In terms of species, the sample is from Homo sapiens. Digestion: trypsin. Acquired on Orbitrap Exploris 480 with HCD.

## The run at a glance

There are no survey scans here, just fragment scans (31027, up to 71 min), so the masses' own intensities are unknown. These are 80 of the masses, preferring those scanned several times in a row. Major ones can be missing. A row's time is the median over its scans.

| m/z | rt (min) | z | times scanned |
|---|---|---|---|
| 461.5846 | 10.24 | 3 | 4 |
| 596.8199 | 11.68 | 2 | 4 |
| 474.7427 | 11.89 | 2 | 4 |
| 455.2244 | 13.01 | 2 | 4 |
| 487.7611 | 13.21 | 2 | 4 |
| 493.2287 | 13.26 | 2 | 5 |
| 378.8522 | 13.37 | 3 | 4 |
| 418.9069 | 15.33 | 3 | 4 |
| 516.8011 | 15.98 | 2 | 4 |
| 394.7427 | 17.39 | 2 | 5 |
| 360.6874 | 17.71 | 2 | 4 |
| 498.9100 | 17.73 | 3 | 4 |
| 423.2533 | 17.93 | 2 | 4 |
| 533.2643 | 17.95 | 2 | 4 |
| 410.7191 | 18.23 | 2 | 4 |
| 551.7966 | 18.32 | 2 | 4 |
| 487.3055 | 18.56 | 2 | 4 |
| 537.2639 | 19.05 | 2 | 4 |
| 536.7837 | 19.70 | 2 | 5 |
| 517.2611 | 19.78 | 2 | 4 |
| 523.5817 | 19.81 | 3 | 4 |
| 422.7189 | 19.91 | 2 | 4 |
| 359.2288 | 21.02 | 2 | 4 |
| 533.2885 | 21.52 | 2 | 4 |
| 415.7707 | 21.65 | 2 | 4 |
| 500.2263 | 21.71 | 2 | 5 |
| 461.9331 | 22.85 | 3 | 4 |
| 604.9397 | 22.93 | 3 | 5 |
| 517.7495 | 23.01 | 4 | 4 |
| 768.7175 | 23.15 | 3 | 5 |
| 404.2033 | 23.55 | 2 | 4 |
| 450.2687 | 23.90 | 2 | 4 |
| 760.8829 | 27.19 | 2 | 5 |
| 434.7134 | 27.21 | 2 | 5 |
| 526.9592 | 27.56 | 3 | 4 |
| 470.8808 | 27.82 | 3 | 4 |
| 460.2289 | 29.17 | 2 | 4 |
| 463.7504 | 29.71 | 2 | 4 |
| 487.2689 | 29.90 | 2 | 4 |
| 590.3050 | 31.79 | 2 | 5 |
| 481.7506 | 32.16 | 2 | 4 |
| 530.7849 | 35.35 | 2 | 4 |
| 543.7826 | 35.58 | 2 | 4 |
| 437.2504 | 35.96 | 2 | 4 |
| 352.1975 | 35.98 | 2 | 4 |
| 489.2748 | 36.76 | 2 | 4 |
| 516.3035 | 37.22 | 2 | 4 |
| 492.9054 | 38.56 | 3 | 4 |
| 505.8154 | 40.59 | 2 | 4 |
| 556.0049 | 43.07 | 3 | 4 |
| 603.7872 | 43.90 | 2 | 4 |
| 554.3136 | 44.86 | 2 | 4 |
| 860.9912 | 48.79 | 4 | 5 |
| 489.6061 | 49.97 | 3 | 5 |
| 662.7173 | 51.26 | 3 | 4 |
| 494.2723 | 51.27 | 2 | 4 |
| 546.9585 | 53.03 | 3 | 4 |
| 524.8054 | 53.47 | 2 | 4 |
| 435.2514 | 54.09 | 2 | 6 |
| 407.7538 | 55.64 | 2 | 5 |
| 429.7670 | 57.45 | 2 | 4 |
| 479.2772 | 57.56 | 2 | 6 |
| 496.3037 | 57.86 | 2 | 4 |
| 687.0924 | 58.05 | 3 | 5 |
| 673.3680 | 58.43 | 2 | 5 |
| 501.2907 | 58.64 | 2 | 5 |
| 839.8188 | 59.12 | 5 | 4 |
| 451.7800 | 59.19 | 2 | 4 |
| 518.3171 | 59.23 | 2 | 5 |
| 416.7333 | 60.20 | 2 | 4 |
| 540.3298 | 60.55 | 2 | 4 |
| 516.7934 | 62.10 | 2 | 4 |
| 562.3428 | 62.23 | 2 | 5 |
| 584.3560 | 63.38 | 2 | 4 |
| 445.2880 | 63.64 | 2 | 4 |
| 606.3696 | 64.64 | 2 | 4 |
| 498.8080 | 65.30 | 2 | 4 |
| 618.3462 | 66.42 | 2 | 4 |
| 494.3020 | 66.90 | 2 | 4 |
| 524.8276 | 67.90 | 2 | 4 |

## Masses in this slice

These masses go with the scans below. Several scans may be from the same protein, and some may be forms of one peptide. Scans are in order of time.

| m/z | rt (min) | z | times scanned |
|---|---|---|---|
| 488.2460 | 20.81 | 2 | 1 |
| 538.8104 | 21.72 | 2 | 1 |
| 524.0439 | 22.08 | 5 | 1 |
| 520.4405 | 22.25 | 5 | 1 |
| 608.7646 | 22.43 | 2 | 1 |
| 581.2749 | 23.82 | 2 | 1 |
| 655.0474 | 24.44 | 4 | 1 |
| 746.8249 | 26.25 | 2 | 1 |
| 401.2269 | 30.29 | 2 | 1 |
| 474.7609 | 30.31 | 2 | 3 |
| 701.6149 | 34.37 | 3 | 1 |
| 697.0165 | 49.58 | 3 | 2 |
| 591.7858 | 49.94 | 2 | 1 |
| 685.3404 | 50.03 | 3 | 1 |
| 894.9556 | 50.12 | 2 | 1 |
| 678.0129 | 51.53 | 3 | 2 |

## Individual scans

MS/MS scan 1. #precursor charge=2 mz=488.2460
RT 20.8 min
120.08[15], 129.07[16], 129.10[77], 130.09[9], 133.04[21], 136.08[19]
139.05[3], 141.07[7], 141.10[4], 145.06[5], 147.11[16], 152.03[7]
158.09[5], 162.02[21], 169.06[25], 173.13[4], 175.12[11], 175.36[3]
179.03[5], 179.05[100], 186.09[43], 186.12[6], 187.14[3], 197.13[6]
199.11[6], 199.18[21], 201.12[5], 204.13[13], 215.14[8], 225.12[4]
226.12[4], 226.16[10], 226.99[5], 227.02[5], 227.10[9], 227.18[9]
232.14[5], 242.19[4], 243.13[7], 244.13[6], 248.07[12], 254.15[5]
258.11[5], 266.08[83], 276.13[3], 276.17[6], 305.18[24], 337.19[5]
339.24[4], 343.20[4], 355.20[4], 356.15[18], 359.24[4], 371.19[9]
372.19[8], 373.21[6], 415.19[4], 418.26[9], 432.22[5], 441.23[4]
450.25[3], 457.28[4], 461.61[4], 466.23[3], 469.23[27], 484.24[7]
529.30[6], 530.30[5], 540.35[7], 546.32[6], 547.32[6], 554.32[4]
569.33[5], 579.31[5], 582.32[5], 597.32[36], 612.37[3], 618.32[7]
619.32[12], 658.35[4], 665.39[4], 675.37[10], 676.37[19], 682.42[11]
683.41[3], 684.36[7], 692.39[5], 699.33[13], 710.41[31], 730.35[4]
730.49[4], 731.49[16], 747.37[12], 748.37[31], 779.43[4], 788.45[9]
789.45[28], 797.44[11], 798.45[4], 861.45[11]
Top candidate: KPEELISC[+57.0215] - possible or KPEELLSC[+57.0215] - possible
Protein: Histone acetyltransferase KAT6A (KAT6A, Q92794) (or a close relative)
Fragment assignments, assuming the first:
m/z 133.04: C(cam) immonium
m/z 179.05: y1
m/z 226.16: b2
m/z 248.07: y2-H2O
m/z 266.08: y2
m/z 337.19: b3-H2O
m/z 355.20: b3
m/z 356.15: internal PEE
m/z 466.23: b4-H2O
m/z 469.23: internal PEEL
m/z 484.24: b4
m/z 569.33: a5
m/z 579.31: b5-H2O
m/z 582.32: internal PEELI
m/z 597.32: b5
m/z 710.41: b6
m/z 779.43: b7-H2O
m/z 797.44: b7

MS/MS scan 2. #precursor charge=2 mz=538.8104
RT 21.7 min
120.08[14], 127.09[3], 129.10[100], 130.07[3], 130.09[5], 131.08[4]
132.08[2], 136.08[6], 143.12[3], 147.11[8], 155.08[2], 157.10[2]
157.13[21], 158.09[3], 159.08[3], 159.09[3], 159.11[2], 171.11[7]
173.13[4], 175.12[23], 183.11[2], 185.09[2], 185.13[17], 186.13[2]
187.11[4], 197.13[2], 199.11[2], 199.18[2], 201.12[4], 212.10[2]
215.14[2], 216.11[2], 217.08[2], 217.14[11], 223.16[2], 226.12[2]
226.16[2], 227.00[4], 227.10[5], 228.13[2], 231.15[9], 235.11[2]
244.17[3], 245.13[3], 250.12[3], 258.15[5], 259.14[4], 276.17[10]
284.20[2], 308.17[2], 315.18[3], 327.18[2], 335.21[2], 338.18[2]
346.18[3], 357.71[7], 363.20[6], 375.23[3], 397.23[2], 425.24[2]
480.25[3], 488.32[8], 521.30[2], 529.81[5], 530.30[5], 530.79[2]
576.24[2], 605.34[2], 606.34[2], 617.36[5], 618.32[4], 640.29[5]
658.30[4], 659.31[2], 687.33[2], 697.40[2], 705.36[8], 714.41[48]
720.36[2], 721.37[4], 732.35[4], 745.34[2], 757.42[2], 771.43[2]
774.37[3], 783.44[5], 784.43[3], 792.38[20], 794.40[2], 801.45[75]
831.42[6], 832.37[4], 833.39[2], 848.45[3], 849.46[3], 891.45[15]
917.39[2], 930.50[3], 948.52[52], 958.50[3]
Top candidate: KFSPELTVR - confident
Protein: Histone acetyltransferase KAT6A (KAT6A, Q92794)
Fragment assignments:
m/z 120.08: F immonium
m/z 157.10: internal SP-CO
m/z 158.09: y1-NH3
m/z 173.13: internal TV-CO
m/z 175.12: y1
m/z 183.11: internal TV-H2O
m/z 185.09: internal SP
m/z 197.13: internal LT-H2O
m/z 199.11: internal PE-CO
m/z 201.12: internal TV
m/z 215.14: internal LT
m/z 227.10: internal PE
m/z 235.11: internal FS
m/z 259.14: b2-NH3
m/z 276.17: b2
m/z 335.21: a3
m/z 346.18: b3-NH3
m/z 357.71: y6^2+
m/z 363.20: b3
m/z 375.23: y3
m/z 488.32: y4
m/z 529.81: p-H2O^2+
m/z 617.36: y5
m/z 714.41: y6
m/z 783.44: y7-H2O
m/z 784.43: y7-NH3
m/z 801.45: y7
m/z 930.50: y8-H2O
m/z 948.52: y8

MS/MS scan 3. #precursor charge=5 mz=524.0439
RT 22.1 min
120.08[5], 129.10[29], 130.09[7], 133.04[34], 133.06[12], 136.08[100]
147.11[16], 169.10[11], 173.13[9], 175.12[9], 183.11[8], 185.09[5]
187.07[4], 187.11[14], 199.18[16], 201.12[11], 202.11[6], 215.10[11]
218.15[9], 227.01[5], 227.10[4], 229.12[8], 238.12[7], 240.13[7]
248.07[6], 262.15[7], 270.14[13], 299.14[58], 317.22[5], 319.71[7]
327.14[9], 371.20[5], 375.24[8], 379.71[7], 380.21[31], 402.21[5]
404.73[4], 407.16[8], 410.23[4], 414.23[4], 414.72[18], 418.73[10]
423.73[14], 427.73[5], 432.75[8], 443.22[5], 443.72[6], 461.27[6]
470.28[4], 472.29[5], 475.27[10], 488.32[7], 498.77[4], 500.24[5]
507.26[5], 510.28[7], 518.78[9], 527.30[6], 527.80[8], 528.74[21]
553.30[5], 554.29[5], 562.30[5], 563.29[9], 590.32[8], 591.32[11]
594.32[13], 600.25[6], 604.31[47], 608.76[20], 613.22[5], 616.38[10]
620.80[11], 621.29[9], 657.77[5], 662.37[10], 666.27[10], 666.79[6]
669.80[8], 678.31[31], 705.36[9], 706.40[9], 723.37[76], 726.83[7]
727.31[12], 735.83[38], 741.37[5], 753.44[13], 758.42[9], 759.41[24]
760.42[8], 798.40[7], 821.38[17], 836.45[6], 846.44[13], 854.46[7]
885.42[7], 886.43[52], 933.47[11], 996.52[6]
Top candidate: EKKPEELISC[+57.0215]ADC[+57.0215]GNSGHPSC[+57.0215]LK - confident
Protein: Histone acetyltransferase KAT6A (KAT6A, Q92794)
Fragment assignments:
m/z 129.10: y1-H2O
m/z 130.09: y1-NH3
m/z 133.04: C(cam) immonium
m/z 147.11: y1
m/z 202.11: y3-NH3^2+
m/z 240.13: b2-H2O
m/z 371.20: b6^2+
m/z 402.21: y3-H2O
m/z 418.73: b7-H2O^2+
m/z 427.73: b7^2+
m/z 443.22: y8^2+
m/z 475.27: b8-H2O^2+
m/z 500.24: y9^2+
m/z 507.26: y4
m/z 518.78: b9-H2O^2+
m/z 527.80: b9^2+
m/z 528.74: y10^2+
m/z 594.32: b5-H2O
m/z 600.25: y11-NH3^2+
m/z 604.31: y5
m/z 608.76: y11^2+
m/z 657.77: y12-NH3^2+
m/z 666.27: y12^2+
m/z 723.37: b6-H2O
m/z 741.37: b6
m/z 798.40: y7
m/z 836.45: b7-H2O
m/z 854.46: b7
m/z 885.42: y8

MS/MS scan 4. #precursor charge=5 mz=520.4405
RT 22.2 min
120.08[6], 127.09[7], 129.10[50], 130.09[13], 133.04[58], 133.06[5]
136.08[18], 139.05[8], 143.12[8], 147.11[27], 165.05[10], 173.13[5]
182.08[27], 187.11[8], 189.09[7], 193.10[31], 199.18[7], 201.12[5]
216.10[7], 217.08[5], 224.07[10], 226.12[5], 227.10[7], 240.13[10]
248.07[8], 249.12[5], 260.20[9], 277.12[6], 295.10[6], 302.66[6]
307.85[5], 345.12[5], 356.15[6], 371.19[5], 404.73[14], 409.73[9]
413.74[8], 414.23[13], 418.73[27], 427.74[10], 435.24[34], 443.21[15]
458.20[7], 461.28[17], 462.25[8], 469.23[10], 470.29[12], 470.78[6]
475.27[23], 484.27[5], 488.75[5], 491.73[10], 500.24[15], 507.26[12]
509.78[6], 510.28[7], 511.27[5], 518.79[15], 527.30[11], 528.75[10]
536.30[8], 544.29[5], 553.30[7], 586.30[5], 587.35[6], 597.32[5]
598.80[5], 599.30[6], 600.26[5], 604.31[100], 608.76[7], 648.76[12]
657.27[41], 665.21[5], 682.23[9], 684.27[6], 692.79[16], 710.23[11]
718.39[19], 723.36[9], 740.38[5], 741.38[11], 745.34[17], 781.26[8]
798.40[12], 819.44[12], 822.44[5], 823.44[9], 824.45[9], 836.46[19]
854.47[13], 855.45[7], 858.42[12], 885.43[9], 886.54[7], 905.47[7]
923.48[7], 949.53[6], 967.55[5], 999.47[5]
Top candidate: not identified

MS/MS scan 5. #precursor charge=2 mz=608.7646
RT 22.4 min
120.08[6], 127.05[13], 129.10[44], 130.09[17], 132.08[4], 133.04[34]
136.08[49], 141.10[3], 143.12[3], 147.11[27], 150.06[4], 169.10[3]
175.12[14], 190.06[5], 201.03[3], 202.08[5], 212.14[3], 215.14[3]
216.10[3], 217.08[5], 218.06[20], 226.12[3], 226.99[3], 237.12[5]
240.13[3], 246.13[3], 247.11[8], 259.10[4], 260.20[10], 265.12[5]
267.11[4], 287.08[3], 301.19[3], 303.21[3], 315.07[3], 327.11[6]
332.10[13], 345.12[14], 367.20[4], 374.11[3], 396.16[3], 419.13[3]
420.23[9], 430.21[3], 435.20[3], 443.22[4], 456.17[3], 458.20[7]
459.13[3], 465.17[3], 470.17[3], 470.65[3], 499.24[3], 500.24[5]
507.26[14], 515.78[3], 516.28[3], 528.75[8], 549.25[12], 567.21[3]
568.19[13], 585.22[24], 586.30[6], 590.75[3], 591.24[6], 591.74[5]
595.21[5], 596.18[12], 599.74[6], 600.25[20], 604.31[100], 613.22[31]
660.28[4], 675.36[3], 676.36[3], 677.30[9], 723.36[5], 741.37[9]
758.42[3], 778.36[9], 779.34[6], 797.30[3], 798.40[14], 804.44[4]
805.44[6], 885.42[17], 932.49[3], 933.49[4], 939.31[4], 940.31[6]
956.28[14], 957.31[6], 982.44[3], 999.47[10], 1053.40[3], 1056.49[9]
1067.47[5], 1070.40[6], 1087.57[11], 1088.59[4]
Against scan 3, the neutral mass is about 1399.67 Da lighter. Recurring here: scan 3's y1, y4, y5, y7, y8, y8^2+, y9^2+ and y10^2+.
Top candidate: C[+57.0215]GNSGHPSC[+57.0215]LK - confident
Protein: Histone acetyltransferase KAT6A (KAT6A, Q92794)
Fragment assignments:
m/z 129.10: y1-H2O
m/z 130.09: y1-NH3
m/z 133.04: a1
m/z 147.11: y1
m/z 190.06: a2
m/z 202.08: internal NS
m/z 218.06: b2
m/z 259.10: internal GNS
m/z 260.20: y2
m/z 315.07: b3-NH3
m/z 327.11: internal PSC[+57.0215]-H2O
m/z 332.10: b3
m/z 345.12: internal PSC[+57.0215]
m/z 396.16: internal NSGH
m/z 419.13: b4
m/z 420.23: y3
m/z 443.22: y8^2+
m/z 458.20: internal PSC[+57.0215]L
m/z 459.13: b5-NH3
m/z 470.17: b9-H2O^2+
m/z 470.65: b9-NH3^2+
m/z 500.24: y9^2+
m/z 507.26: y4
m/z 528.75: y10^2+
m/z 585.22: a6
m/z 586.30: y5-H2O
m/z 595.21: b6-H2O
m/z 596.18: b6-NH3
m/z 600.25: p-NH3^2+
m/z 604.31: y5
m/z 613.22: b6
m/z 723.36: y6-H2O
m/z 741.37: y6
m/z 797.30: b8
m/z 798.40: y7
m/z 885.42: y8
m/z 940.31: b9-NH3
m/z 982.44: y9-NH3
m/z 999.47: y9
m/z 1053.40: b10-NH3
m/z 1056.49: y10
m/z 1070.40: b10

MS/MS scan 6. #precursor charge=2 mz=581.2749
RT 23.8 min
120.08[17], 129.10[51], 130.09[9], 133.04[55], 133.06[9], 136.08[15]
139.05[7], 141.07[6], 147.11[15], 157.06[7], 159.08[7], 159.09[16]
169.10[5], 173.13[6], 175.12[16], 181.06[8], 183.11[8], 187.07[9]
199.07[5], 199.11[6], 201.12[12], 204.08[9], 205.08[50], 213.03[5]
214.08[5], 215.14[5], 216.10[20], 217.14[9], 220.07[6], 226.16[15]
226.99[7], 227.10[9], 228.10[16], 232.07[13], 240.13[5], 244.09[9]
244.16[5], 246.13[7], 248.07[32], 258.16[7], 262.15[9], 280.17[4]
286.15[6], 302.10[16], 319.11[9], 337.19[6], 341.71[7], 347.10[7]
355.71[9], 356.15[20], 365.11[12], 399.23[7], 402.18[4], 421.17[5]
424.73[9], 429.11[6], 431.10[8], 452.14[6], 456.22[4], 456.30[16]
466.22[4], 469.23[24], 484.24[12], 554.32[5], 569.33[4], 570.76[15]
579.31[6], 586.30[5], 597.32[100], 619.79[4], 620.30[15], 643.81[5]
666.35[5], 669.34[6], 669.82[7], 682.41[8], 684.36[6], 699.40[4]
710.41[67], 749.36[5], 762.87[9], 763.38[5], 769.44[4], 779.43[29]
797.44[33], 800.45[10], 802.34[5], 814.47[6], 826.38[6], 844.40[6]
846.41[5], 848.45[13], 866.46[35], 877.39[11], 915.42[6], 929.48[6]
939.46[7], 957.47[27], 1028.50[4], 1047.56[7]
Top candidate: KPEELISC[+57.0215]AD - possible or KPEELLSC[+57.0215]AD - possible
Protein: Histone acetyltransferase KAT6A (KAT6A, Q92794) (or a close relative)
Fragment assignments, assuming the first:
m/z 133.04: C(cam) immonium
m/z 187.07: y2-H2O
m/z 205.08: y2
m/z 226.16: b2
m/z 319.11: internal SC[+57.0215]A
m/z 337.19: b3-H2O
m/z 347.10: y3-H2O
m/z 355.71: b6^2+
m/z 356.15: internal PEE
m/z 365.11: y3
m/z 399.23: b7^2+
m/z 452.14: y4
m/z 469.23: internal PEEL
m/z 484.24: b4
m/z 569.33: a5
m/z 579.31: b5-H2O
m/z 597.32: b5
m/z 669.34: internal PEELIS
m/z 710.41: b6
m/z 769.44: a7
m/z 779.43: b7-H2O
m/z 797.44: b7
m/z 929.48: a8
m/z 939.46: b8-H2O
m/z 957.47: b8
m/z 1028.50: b9

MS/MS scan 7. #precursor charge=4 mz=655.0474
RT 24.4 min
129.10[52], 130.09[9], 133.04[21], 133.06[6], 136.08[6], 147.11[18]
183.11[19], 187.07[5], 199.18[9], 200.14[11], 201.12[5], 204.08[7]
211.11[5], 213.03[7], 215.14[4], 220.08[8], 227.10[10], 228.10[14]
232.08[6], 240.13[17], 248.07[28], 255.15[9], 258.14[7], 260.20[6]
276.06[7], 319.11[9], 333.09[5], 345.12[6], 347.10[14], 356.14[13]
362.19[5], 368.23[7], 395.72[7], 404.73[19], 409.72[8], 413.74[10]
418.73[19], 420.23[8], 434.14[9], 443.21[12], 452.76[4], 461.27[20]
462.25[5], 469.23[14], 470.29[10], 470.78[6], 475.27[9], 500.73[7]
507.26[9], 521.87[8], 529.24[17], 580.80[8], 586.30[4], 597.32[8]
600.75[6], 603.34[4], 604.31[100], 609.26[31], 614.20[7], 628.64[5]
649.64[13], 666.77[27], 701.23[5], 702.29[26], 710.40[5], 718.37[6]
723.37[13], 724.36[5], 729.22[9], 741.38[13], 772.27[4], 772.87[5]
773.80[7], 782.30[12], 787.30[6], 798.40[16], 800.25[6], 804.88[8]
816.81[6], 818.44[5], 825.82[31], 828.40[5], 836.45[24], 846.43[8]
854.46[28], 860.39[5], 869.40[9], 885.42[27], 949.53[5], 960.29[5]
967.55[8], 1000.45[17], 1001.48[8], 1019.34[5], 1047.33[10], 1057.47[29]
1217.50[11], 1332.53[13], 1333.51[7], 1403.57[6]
Compared with scan 3, this peptide measures about 0.98 Da heavier. Shared peaks include that scan's b6, b7, y1, y4, y5, y7, y8 and y8^2+. Moved by the same mass, divided by the ion's charge: that scan's y9^2+ to 500.73, y10^2+ to 529.24, y11^2+ to 609.26, y12^2+ to 666.77.
Top candidate: EKKPEELISC[+57.0215]ADC[+57.0215]GN[+0.9840]SGHPSC[+57.0215]LK - confident
Protein: Histone acetyltransferase KAT6A (KAT6A, Q92794)
Fragment assignments:
m/z 129.10: y1-H2O
m/z 130.09: y1-NH3
m/z 133.04: C(cam) immonium
m/z 147.11: y1
m/z 183.11: internal IS-H2O
m/z 187.07: internal AD
m/z 201.12: internal IS
m/z 204.08: internal C[+57.0215]A-CO
m/z 220.08: internal SC[+57.0215]-CO
m/z 227.10: internal PE
m/z 232.08: internal C[+57.0215]A
m/z 240.13: b2-H2O
m/z 248.07: internal SC[+57.0215]
m/z 258.14: b2
m/z 260.20: y2
m/z 276.06: internal DC[+57.0215]
m/z 319.11: internal SC[+57.0215]A
m/z 333.09: internal DC[+57.0215]G
m/z 345.12: internal PSC[+57.0215]
m/z 347.10: internal C[+57.0215]AD
m/z 356.14: internal PEE
m/z 362.19: b6-H2O^2+
m/z 368.23: b3-H2O
m/z 418.73: b7-H2O^2+
m/z 420.23: y3
m/z 434.14: internal SC[+57.0215]AD
m/z 443.21: y8^2+
m/z 469.23: internal PEEL
m/z 475.27: b8-H2O^2+
m/z 500.73: y9^2+
m/z 507.26: y4
m/z 521.87: y14^3+
m/z 529.24: y10^2+
m/z 586.30: y5-H2O
m/z 600.75: y11-NH3^2+
m/z 604.31: y5
m/z 609.26: y11^2+
m/z 666.77: y12^2+
m/z 702.29: y13^2+
m/z 723.37: b6-H2O
m/z 741.38: b6
m/z 782.30: y14^2+
m/z 798.40: y7
m/z 816.81: y15-H2O^2+
m/z 825.82: y15^2+
m/z 836.45: b7-H2O
m/z 854.46: b7
m/z 885.42: y8
m/z 949.53: b8-H2O
m/z 967.55: b8
m/z 1000.45: y9
m/z 1057.47: y10
m/z 1217.50: y11
m/z 1332.53: y12
m/z 1403.57: y13

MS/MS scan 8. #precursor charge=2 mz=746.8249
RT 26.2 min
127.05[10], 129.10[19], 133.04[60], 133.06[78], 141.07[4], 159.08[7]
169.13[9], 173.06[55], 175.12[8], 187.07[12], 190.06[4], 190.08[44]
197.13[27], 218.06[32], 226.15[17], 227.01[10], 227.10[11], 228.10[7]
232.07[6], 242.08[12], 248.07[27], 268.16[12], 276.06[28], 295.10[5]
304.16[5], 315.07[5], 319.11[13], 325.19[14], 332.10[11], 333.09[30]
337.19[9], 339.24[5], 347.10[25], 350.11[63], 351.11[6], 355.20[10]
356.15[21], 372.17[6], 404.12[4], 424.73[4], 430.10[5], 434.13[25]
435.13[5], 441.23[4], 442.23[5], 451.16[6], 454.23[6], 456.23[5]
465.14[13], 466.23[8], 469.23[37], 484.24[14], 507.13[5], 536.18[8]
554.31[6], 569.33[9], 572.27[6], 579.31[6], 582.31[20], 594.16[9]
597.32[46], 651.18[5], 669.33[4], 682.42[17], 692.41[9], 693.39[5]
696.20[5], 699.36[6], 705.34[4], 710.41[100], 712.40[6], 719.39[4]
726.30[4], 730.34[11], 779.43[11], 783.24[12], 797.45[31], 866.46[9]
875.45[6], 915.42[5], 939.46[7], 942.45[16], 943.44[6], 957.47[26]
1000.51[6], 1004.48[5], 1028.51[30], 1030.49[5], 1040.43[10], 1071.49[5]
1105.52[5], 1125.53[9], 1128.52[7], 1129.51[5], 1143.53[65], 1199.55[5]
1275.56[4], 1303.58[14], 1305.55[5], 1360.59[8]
Top candidate: KPEELISC[+57.0215]ADC[+57.0215]GN - confident
Protein: Histone acetyltransferase KAT6A (KAT6A, Q92794)
Fragment assignments:
m/z 133.04: C(cam) immonium
m/z 133.06: y1
m/z 159.08: internal AD-CO
m/z 173.06: y2-NH3
m/z 187.07: internal AD
m/z 190.06: internal C[+57.0215]G-CO
m/z 190.08: y2
m/z 218.06: internal C[+57.0215]G
m/z 226.15: b2
m/z 227.10: internal PE
m/z 232.07: internal C[+57.0215]A
m/z 248.07: internal SC[+57.0215]
m/z 276.06: internal DC[+57.0215]
m/z 319.11: internal SC[+57.0215]A
m/z 332.10: y3-H2O
m/z 333.09: y3-NH3
m/z 337.19: b3-H2O
m/z 347.10: internal C[+57.0215]AD
m/z 350.11: y3
m/z 355.20: b3
m/z 356.15: internal PEE
m/z 372.17: internal EEL
m/z 404.12: internal ADC[+57.0215]G
m/z 434.13: internal SC[+57.0215]AD
m/z 465.14: y4
m/z 466.23: b4-H2O
m/z 469.23: internal PEEL
m/z 484.24: b4
m/z 536.18: y5
m/z 569.33: a5
m/z 572.27: b10^2+
m/z 579.31: b5-H2O
m/z 582.31: internal PEELI
m/z 597.32: b5
m/z 682.42: a6
m/z 692.41: b6-H2O
m/z 693.39: b6-NH3
m/z 696.20: y6
m/z 710.41: b6
m/z 779.43: b7-H2O
m/z 783.24: y7
m/z 797.45: b7
m/z 939.46: b8-H2O
m/z 957.47: b8
m/z 1000.51: a9
m/z 1028.51: b9
m/z 1125.53: b10-H2O
m/z 1143.53: b10
m/z 1275.56: a11
m/z 1303.58: b11
m/z 1360.59: b12

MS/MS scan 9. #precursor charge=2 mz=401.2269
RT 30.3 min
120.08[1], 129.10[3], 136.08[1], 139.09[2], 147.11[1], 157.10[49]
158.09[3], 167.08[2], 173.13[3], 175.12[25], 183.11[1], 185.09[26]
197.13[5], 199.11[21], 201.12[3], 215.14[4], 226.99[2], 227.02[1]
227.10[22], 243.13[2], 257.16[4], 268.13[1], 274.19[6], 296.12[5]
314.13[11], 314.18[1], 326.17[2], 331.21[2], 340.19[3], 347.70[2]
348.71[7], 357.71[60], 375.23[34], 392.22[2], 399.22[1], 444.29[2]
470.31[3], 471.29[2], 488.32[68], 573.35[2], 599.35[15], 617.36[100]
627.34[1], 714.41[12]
Relative to scan 2, the neutral mass is about 275.17 Da lighter. Recurring here: that scan's y1, y3, y4, y5, y6 and y6^2+.
Top candidate: SPELTVR - confident
Protein: Histone acetyltransferase KAT6A (KAT6A, Q92794)
Fragment assignments:
m/z 157.10: a2
m/z 158.09: y1-NH3
m/z 167.08: b2-H2O
m/z 173.13: internal TV-CO
m/z 175.12: y1
m/z 183.11: internal TV-H2O
m/z 185.09: b2
m/z 197.13: internal LT-H2O
m/z 199.11: internal PE-CO
m/z 201.12: internal TV
m/z 215.14: internal LT
m/z 227.10: internal PE
m/z 243.13: internal EL
m/z 257.16: y2-NH3
m/z 274.19: y2
m/z 296.12: b3-H2O
m/z 314.13: b3
m/z 340.19: internal PEL
m/z 348.71: y6-H2O^2+
m/z 357.71: y6^2+
m/z 375.23: y3
m/z 392.22: p-H2O^2+
m/z 470.31: y4-H2O
m/z 471.29: y4-NH3
m/z 488.32: y4
m/z 599.35: y5-H2O
m/z 617.36: y5
m/z 714.41: y6

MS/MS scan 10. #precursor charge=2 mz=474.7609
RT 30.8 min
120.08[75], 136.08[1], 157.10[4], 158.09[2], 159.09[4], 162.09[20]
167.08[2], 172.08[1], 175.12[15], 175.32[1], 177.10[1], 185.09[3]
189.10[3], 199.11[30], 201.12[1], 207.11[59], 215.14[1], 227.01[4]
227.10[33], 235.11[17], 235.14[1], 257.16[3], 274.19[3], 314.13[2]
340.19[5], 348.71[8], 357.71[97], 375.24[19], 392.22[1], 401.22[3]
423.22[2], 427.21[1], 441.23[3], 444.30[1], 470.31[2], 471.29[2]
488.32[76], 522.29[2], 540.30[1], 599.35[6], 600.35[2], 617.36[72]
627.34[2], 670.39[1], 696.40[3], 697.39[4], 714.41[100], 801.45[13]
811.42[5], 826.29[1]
Relative to scan 2, this peptide measures about 128.10 Da lighter. The peaks in common include that scan's y1, y3, y4, y5, y6, y6^2+ and y7. Moved by the same mass: that scan's b3 to 235.11 (b2 here).
Top candidate: FSPELTVR - confident
Protein: Histone acetyltransferase KAT6A (KAT6A, Q92794)
Fragment assignments:
m/z 120.08: F immonium
m/z 157.10: internal SP-CO
m/z 158.09: y1-NH3
m/z 167.08: internal SP-H2O
m/z 175.12: y1
m/z 185.09: internal SP
m/z 199.11: internal PE-CO
m/z 201.12: internal TV
m/z 207.11: a2
m/z 215.14: internal LT
m/z 227.10: internal PE
m/z 235.11: b2
m/z 257.16: y2-NH3
m/z 274.19: y2
m/z 314.13: internal SPE
m/z 340.19: internal PEL
m/z 348.71: y6-H2O^2+
m/z 357.71: y6^2+
m/z 375.24: y3
m/z 392.22: y7-H2O^2+
m/z 401.22: y7^2+
m/z 441.23: internal PELT
m/z 470.31: y4-H2O
m/z 471.29: y4-NH3
m/z 488.32: y4
m/z 540.30: internal PELTV
m/z 599.35: y5-H2O
m/z 617.36: y5
m/z 696.40: y6-H2O
m/z 697.39: y6-NH3
m/z 714.41: y6
m/z 801.45: y7

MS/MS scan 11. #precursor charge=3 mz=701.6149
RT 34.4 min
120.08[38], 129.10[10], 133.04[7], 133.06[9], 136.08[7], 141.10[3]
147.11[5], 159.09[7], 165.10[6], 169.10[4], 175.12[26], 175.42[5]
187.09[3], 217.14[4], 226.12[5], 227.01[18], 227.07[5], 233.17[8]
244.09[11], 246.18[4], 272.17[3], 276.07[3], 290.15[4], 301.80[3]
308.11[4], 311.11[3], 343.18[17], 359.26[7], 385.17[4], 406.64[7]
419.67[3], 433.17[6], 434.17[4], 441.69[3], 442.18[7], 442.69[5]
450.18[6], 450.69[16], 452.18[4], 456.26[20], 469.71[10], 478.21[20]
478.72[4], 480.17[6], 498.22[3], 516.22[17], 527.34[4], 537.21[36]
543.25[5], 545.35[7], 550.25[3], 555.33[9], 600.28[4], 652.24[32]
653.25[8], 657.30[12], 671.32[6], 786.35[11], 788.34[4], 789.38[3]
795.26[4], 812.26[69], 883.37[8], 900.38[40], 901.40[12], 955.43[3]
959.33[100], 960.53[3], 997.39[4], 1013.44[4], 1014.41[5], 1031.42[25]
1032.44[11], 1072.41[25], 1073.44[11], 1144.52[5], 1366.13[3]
Top candidate: DQGK[+57.0215]NADNMLFC[+57.0215]DSC[+57.0215]DR - likely
Protein: Histone acetyltransferase KAT6A (KAT6A, Q92794), if the peptide is right
Fragment assignments:
m/z 120.08: F immonium
m/z 133.04: C(cam) immonium
m/z 175.12: y1
m/z 227.07: b2-NH3
m/z 244.09: b2
m/z 276.07: internal C[+57.0215]D
m/z 290.15: y2
m/z 406.64: y6^2+
m/z 441.69: b8-H2O^2+
m/z 442.18: b8-NH3^2+
m/z 450.18: y3
m/z 450.69: b8^2+
m/z 480.17: y7^2+
m/z 516.22: b9^2+
m/z 537.21: y4
m/z 600.28: b5
m/z 652.24: y5
m/z 671.32: b6
m/z 786.35: b7
m/z 795.26: y6-NH3
m/z 812.26: y6
m/z 883.37: b8-NH3
m/z 900.38: b8
m/z 959.33: y7
m/z 1014.41: b9-NH3
m/z 1031.42: b9
m/z 1072.41: y8
m/z 1144.52: b10

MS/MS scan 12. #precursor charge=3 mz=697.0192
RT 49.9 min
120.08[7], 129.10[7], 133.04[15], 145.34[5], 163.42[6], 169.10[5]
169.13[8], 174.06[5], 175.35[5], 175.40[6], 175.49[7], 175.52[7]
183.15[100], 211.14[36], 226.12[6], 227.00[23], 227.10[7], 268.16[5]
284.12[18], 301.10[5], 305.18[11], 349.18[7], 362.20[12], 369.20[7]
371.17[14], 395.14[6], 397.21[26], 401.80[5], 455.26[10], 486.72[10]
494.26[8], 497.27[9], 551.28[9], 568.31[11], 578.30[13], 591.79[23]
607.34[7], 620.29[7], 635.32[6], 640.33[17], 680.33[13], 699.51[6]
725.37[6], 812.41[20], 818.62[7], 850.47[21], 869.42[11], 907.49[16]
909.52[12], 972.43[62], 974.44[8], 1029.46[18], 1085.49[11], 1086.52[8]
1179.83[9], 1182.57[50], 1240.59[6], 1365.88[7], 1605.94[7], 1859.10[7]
Top candidate: DK[+57.0215]PVAEPIPIC[+57.0215]SFC[+57.0215]LGTK - unlikely or [+57.0215]-DKPVAEPIPIC[+57.0215]SFC[+57.0215]LGTK - unlikely
Protein: Histone acetyltransferase KAT6A (KAT6A, Q92794), if the peptide is right
Fragment assignments, assuming the first:
m/z 120.08: F immonium
m/z 129.10: y1-H2O
m/z 133.04: C(cam) immonium
m/z 268.16: internal PVA
m/z 284.12: b2-NH3
m/z 305.18: y3
m/z 349.18: b6^2+
m/z 371.17: internal PIC[+57.0215]
m/z 395.14: internal C[+57.0215]SF
m/z 397.21: internal PVAE
m/z 486.72: y8^2+
m/z 494.26: b9-NH3^2+
m/z 497.27: b4
m/z 551.28: b5-NH3
m/z 568.31: b5
m/z 578.30: y5
m/z 591.79: y10^2+
m/z 680.33: b6-NH3
m/z 725.37: y6
m/z 812.41: y7
m/z 907.49: b8
m/z 972.43: y8
m/z 1085.49: y9
m/z 1182.57: y10

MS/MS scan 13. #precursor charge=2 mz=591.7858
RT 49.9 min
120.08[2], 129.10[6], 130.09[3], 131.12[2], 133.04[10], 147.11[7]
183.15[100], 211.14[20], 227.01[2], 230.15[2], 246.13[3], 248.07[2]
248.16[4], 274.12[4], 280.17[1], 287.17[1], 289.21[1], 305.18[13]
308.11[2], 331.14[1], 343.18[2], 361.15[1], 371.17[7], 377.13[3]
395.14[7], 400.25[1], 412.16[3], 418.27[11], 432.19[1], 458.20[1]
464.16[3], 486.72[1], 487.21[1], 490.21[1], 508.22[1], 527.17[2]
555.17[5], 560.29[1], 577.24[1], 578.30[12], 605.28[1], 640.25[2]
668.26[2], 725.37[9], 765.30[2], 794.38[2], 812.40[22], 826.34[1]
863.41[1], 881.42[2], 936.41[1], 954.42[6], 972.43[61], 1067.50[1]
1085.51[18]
Top candidate: PIC[+57.0215]SFC[+57.0215]LGTK - confident
Protein: Histone acetyltransferase KAT6A (KAT6A, Q92794) (or a close relative)
Fragment assignments:
m/z 120.08: F immonium
m/z 129.10: y1-H2O
m/z 130.09: y1-NH3
m/z 133.04: C(cam) immonium
m/z 147.11: y1
m/z 183.15: a2
m/z 211.14: b2
m/z 230.15: y2-H2O
m/z 246.13: internal IC[+57.0215]-CO
m/z 248.07: internal C[+57.0215]S
m/z 248.16: y2
m/z 274.12: internal IC[+57.0215]
m/z 287.17: y3-H2O
m/z 305.18: y3
m/z 308.11: internal FC[+57.0215]
m/z 331.14: internal C[+57.0215]LG
m/z 343.18: a3
m/z 361.15: internal IC[+57.0215]S
m/z 371.17: b3
m/z 377.13: internal C[+57.0215]SF-H2O
m/z 395.14: internal C[+57.0215]SF
m/z 400.25: y4-H2O
m/z 418.27: y4
m/z 432.19: internal C[+57.0215]LGT
m/z 458.20: b4
m/z 486.72: y8^2+
m/z 508.22: internal IC[+57.0215]SF
m/z 555.17: internal C[+57.0215]SFC[+57.0215]
m/z 560.29: y5-H2O
m/z 578.30: y5
m/z 605.28: b5
m/z 725.37: y6
m/z 765.30: b6
m/z 794.38: y7-H2O
m/z 812.40: y7
m/z 954.42: y8-H2O
m/z 972.43: y8
m/z 1067.50: y9-H2O
m/z 1085.51: y9

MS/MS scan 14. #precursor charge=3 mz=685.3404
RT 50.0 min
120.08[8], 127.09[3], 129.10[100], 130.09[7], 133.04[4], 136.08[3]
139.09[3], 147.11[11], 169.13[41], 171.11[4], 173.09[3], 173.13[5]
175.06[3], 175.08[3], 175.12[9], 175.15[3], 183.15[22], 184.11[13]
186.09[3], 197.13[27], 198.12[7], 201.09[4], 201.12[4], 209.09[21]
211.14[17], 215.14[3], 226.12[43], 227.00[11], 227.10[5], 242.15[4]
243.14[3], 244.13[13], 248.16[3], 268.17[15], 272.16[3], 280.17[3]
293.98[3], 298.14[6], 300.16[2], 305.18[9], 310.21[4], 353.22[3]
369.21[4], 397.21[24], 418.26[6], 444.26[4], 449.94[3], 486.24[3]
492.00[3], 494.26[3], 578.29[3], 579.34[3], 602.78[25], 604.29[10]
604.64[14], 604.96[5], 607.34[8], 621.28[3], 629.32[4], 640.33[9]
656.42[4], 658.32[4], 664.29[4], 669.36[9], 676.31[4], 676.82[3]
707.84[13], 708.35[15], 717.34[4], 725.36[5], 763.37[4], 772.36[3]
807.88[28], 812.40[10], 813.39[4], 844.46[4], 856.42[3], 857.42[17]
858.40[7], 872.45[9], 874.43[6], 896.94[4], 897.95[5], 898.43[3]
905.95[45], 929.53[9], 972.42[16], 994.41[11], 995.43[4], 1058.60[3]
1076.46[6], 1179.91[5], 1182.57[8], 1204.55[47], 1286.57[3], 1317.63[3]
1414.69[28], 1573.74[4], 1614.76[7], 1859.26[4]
Top candidate: unidentified

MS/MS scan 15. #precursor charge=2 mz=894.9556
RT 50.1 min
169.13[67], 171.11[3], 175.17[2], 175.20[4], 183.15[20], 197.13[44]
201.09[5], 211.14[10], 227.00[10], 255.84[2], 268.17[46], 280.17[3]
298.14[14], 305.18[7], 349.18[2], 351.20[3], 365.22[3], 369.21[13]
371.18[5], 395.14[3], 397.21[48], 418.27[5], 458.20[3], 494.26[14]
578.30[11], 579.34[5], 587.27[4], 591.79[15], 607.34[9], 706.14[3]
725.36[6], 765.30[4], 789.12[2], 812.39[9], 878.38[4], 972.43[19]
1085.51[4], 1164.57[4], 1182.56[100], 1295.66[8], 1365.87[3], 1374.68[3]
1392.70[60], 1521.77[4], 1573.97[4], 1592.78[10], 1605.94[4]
Compared with scan 13, the neutral mass is about 606.34 Da heavier. Shared peaks include that scan's y3, y4, y5, y6, y7, y8 and y9.
Top candidate: PVAEPIPIC[+57.0215]SFC[+57.0215]LGTK - confident
Protein: Histone acetyltransferase KAT6A (KAT6A, Q92794)
Fragment assignments:
m/z 169.13: a2
m/z 171.11: internal VA
m/z 183.15: internal PI-CO
m/z 197.13: b2
m/z 201.09: internal AE
m/z 211.14: internal PI
m/z 268.17: b3
m/z 298.14: internal AEP
m/z 305.18: y3
m/z 369.21: a4
m/z 371.18: internal PIC[+57.0215]
m/z 395.14: internal C[+57.0215]SF
m/z 397.21: b4
m/z 418.27: y4
m/z 458.20: internal PIC[+57.0215]S
m/z 494.26: b5
m/z 578.30: y5
m/z 591.79: y10^2+
m/z 607.34: b6
m/z 725.36: y6
m/z 812.39: y7
m/z 972.43: y8
m/z 1085.51: y9
m/z 1182.56: y10
m/z 1295.66: y11
m/z 1392.70: y12
m/z 1592.78: y14

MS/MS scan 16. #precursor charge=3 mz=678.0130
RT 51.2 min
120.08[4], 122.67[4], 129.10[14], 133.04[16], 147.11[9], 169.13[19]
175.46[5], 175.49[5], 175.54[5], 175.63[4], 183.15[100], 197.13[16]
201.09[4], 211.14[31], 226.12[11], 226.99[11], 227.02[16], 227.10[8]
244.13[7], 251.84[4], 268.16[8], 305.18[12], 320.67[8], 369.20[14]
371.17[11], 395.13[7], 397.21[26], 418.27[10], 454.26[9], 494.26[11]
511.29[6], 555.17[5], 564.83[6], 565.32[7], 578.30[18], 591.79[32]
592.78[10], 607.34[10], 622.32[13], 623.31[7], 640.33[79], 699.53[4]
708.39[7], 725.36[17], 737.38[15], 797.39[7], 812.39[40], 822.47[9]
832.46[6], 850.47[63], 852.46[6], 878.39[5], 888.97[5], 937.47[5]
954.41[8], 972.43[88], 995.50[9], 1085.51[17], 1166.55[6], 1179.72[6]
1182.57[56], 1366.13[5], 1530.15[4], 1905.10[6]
Against scan 15, this peptide measures about 243.12 Da heavier. Recurring here: scan 15's y4, y5, y6, y7, y8, y9, y10 and y10^2+. Moved by the same mass: scan 15's b3 to 511.29 (b5 here), b4 to 640.33 (b6 here), b5 to 737.38 (b7 here), b6 to 850.47 (b8 here).
Top candidate: DKPVAEPIPIC[+57.0215]SFC[+57.0215]LGTK - confident
Protein: Histone acetyltransferase KAT6A (KAT6A, Q92794)
Fragment assignments:
m/z 120.08: F immonium
m/z 129.10: y1-H2O
m/z 133.04: C(cam) immonium
m/z 147.11: y1
m/z 169.13: internal PV-CO
m/z 183.15: internal PI-CO
m/z 197.13: internal PV
m/z 201.09: internal AE
m/z 211.14: internal PI
m/z 226.12: b2-H2O
m/z 227.10: b2-NH3
m/z 244.13: b2
m/z 268.16: internal PVA
m/z 305.18: y3
m/z 320.67: b6^2+
m/z 369.20: b7^2+
m/z 371.17: internal PIC[+57.0215]
m/z 395.13: internal C[+57.0215]SF
m/z 397.21: internal PVAE
m/z 418.27: y4
m/z 494.26: b5-NH3
m/z 511.29: b5
m/z 555.17: internal C[+57.0215]SFC[+57.0215]
m/z 578.30: y5
m/z 591.79: y10^2+
m/z 607.34: internal PVAEPI
m/z 622.32: b6-H2O
m/z 623.31: b6-NH3
m/z 640.33: b6
m/z 725.36: y6
m/z 737.38: b7
m/z 812.39: y7
m/z 822.47: a8
m/z 832.46: b8-H2O
m/z 850.47: b8
m/z 954.41: y8-H2O
m/z 972.43: y8
m/z 1085.51: y9
m/z 1182.57: y10

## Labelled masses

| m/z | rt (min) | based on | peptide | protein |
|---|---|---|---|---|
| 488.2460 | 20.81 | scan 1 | KPEELISC[+57.0215] (I or L uncertain) | KAT6A (or a close relative) |
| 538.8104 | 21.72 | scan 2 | KFSPELTVR | KAT6A |
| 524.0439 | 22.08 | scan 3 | EKKPEELISC[+57.0215]ADC[+57.0215]GNSGHPSC[+57.0215]LK | KAT6A |
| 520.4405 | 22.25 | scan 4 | unknown | - |
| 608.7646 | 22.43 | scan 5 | C[+57.0215]GNSGHPSC[+57.0215]LK | KAT6A |
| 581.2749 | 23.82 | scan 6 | KPEELISC[+57.0215]AD (I or L uncertain) | KAT6A (or a close relative) |
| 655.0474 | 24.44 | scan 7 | EKKPEELISC[+57.0215]ADC[+57.0215]GN[+0.9840]SGHPSC[+57.0215]LK | KAT6A |
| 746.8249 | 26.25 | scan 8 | KPEELISC[+57.0215]ADC[+57.0215]GN | KAT6A |
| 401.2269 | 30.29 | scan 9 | SPELTVR | KAT6A |
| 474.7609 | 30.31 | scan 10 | FSPELTVR | KAT6A |
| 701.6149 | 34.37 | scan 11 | DQGK[+57.0215]NADNMLFC[+57.0215]DSC[+57.0215]DR (uncertain) | KAT6A, if the peptide is right |
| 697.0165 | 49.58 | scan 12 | DK[+57.0215]PVAEPIPIC[+57.0215]SFC[+57.0215]LGTK (only a guess) | KAT6A, if the peptide is right |
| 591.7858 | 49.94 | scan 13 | PIC[+57.0215]SFC[+57.0215]LGTK | KAT6A (or a close relative) |
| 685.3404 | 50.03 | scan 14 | unknown | - |
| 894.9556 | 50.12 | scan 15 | PVAEPIPIC[+57.0215]SFC[+57.0215]LGTK | KAT6A |
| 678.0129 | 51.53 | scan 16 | DKPVAEPIPIC[+57.0215]SFC[+57.0215]LGTK | KAT6A |

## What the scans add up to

- Scans 1, 2, 3, 5, 6, 7, 8, 9, 10, 13, 15 and 16: 11 peptides of Histone acetyltransferase KAT6A (KAT6A, Q92794). These scans cover residues 199-216 and 221-251 of its 2004 residues. 3 of the peptides could also come from a close relative. Scans 11 and 12 may belong here too.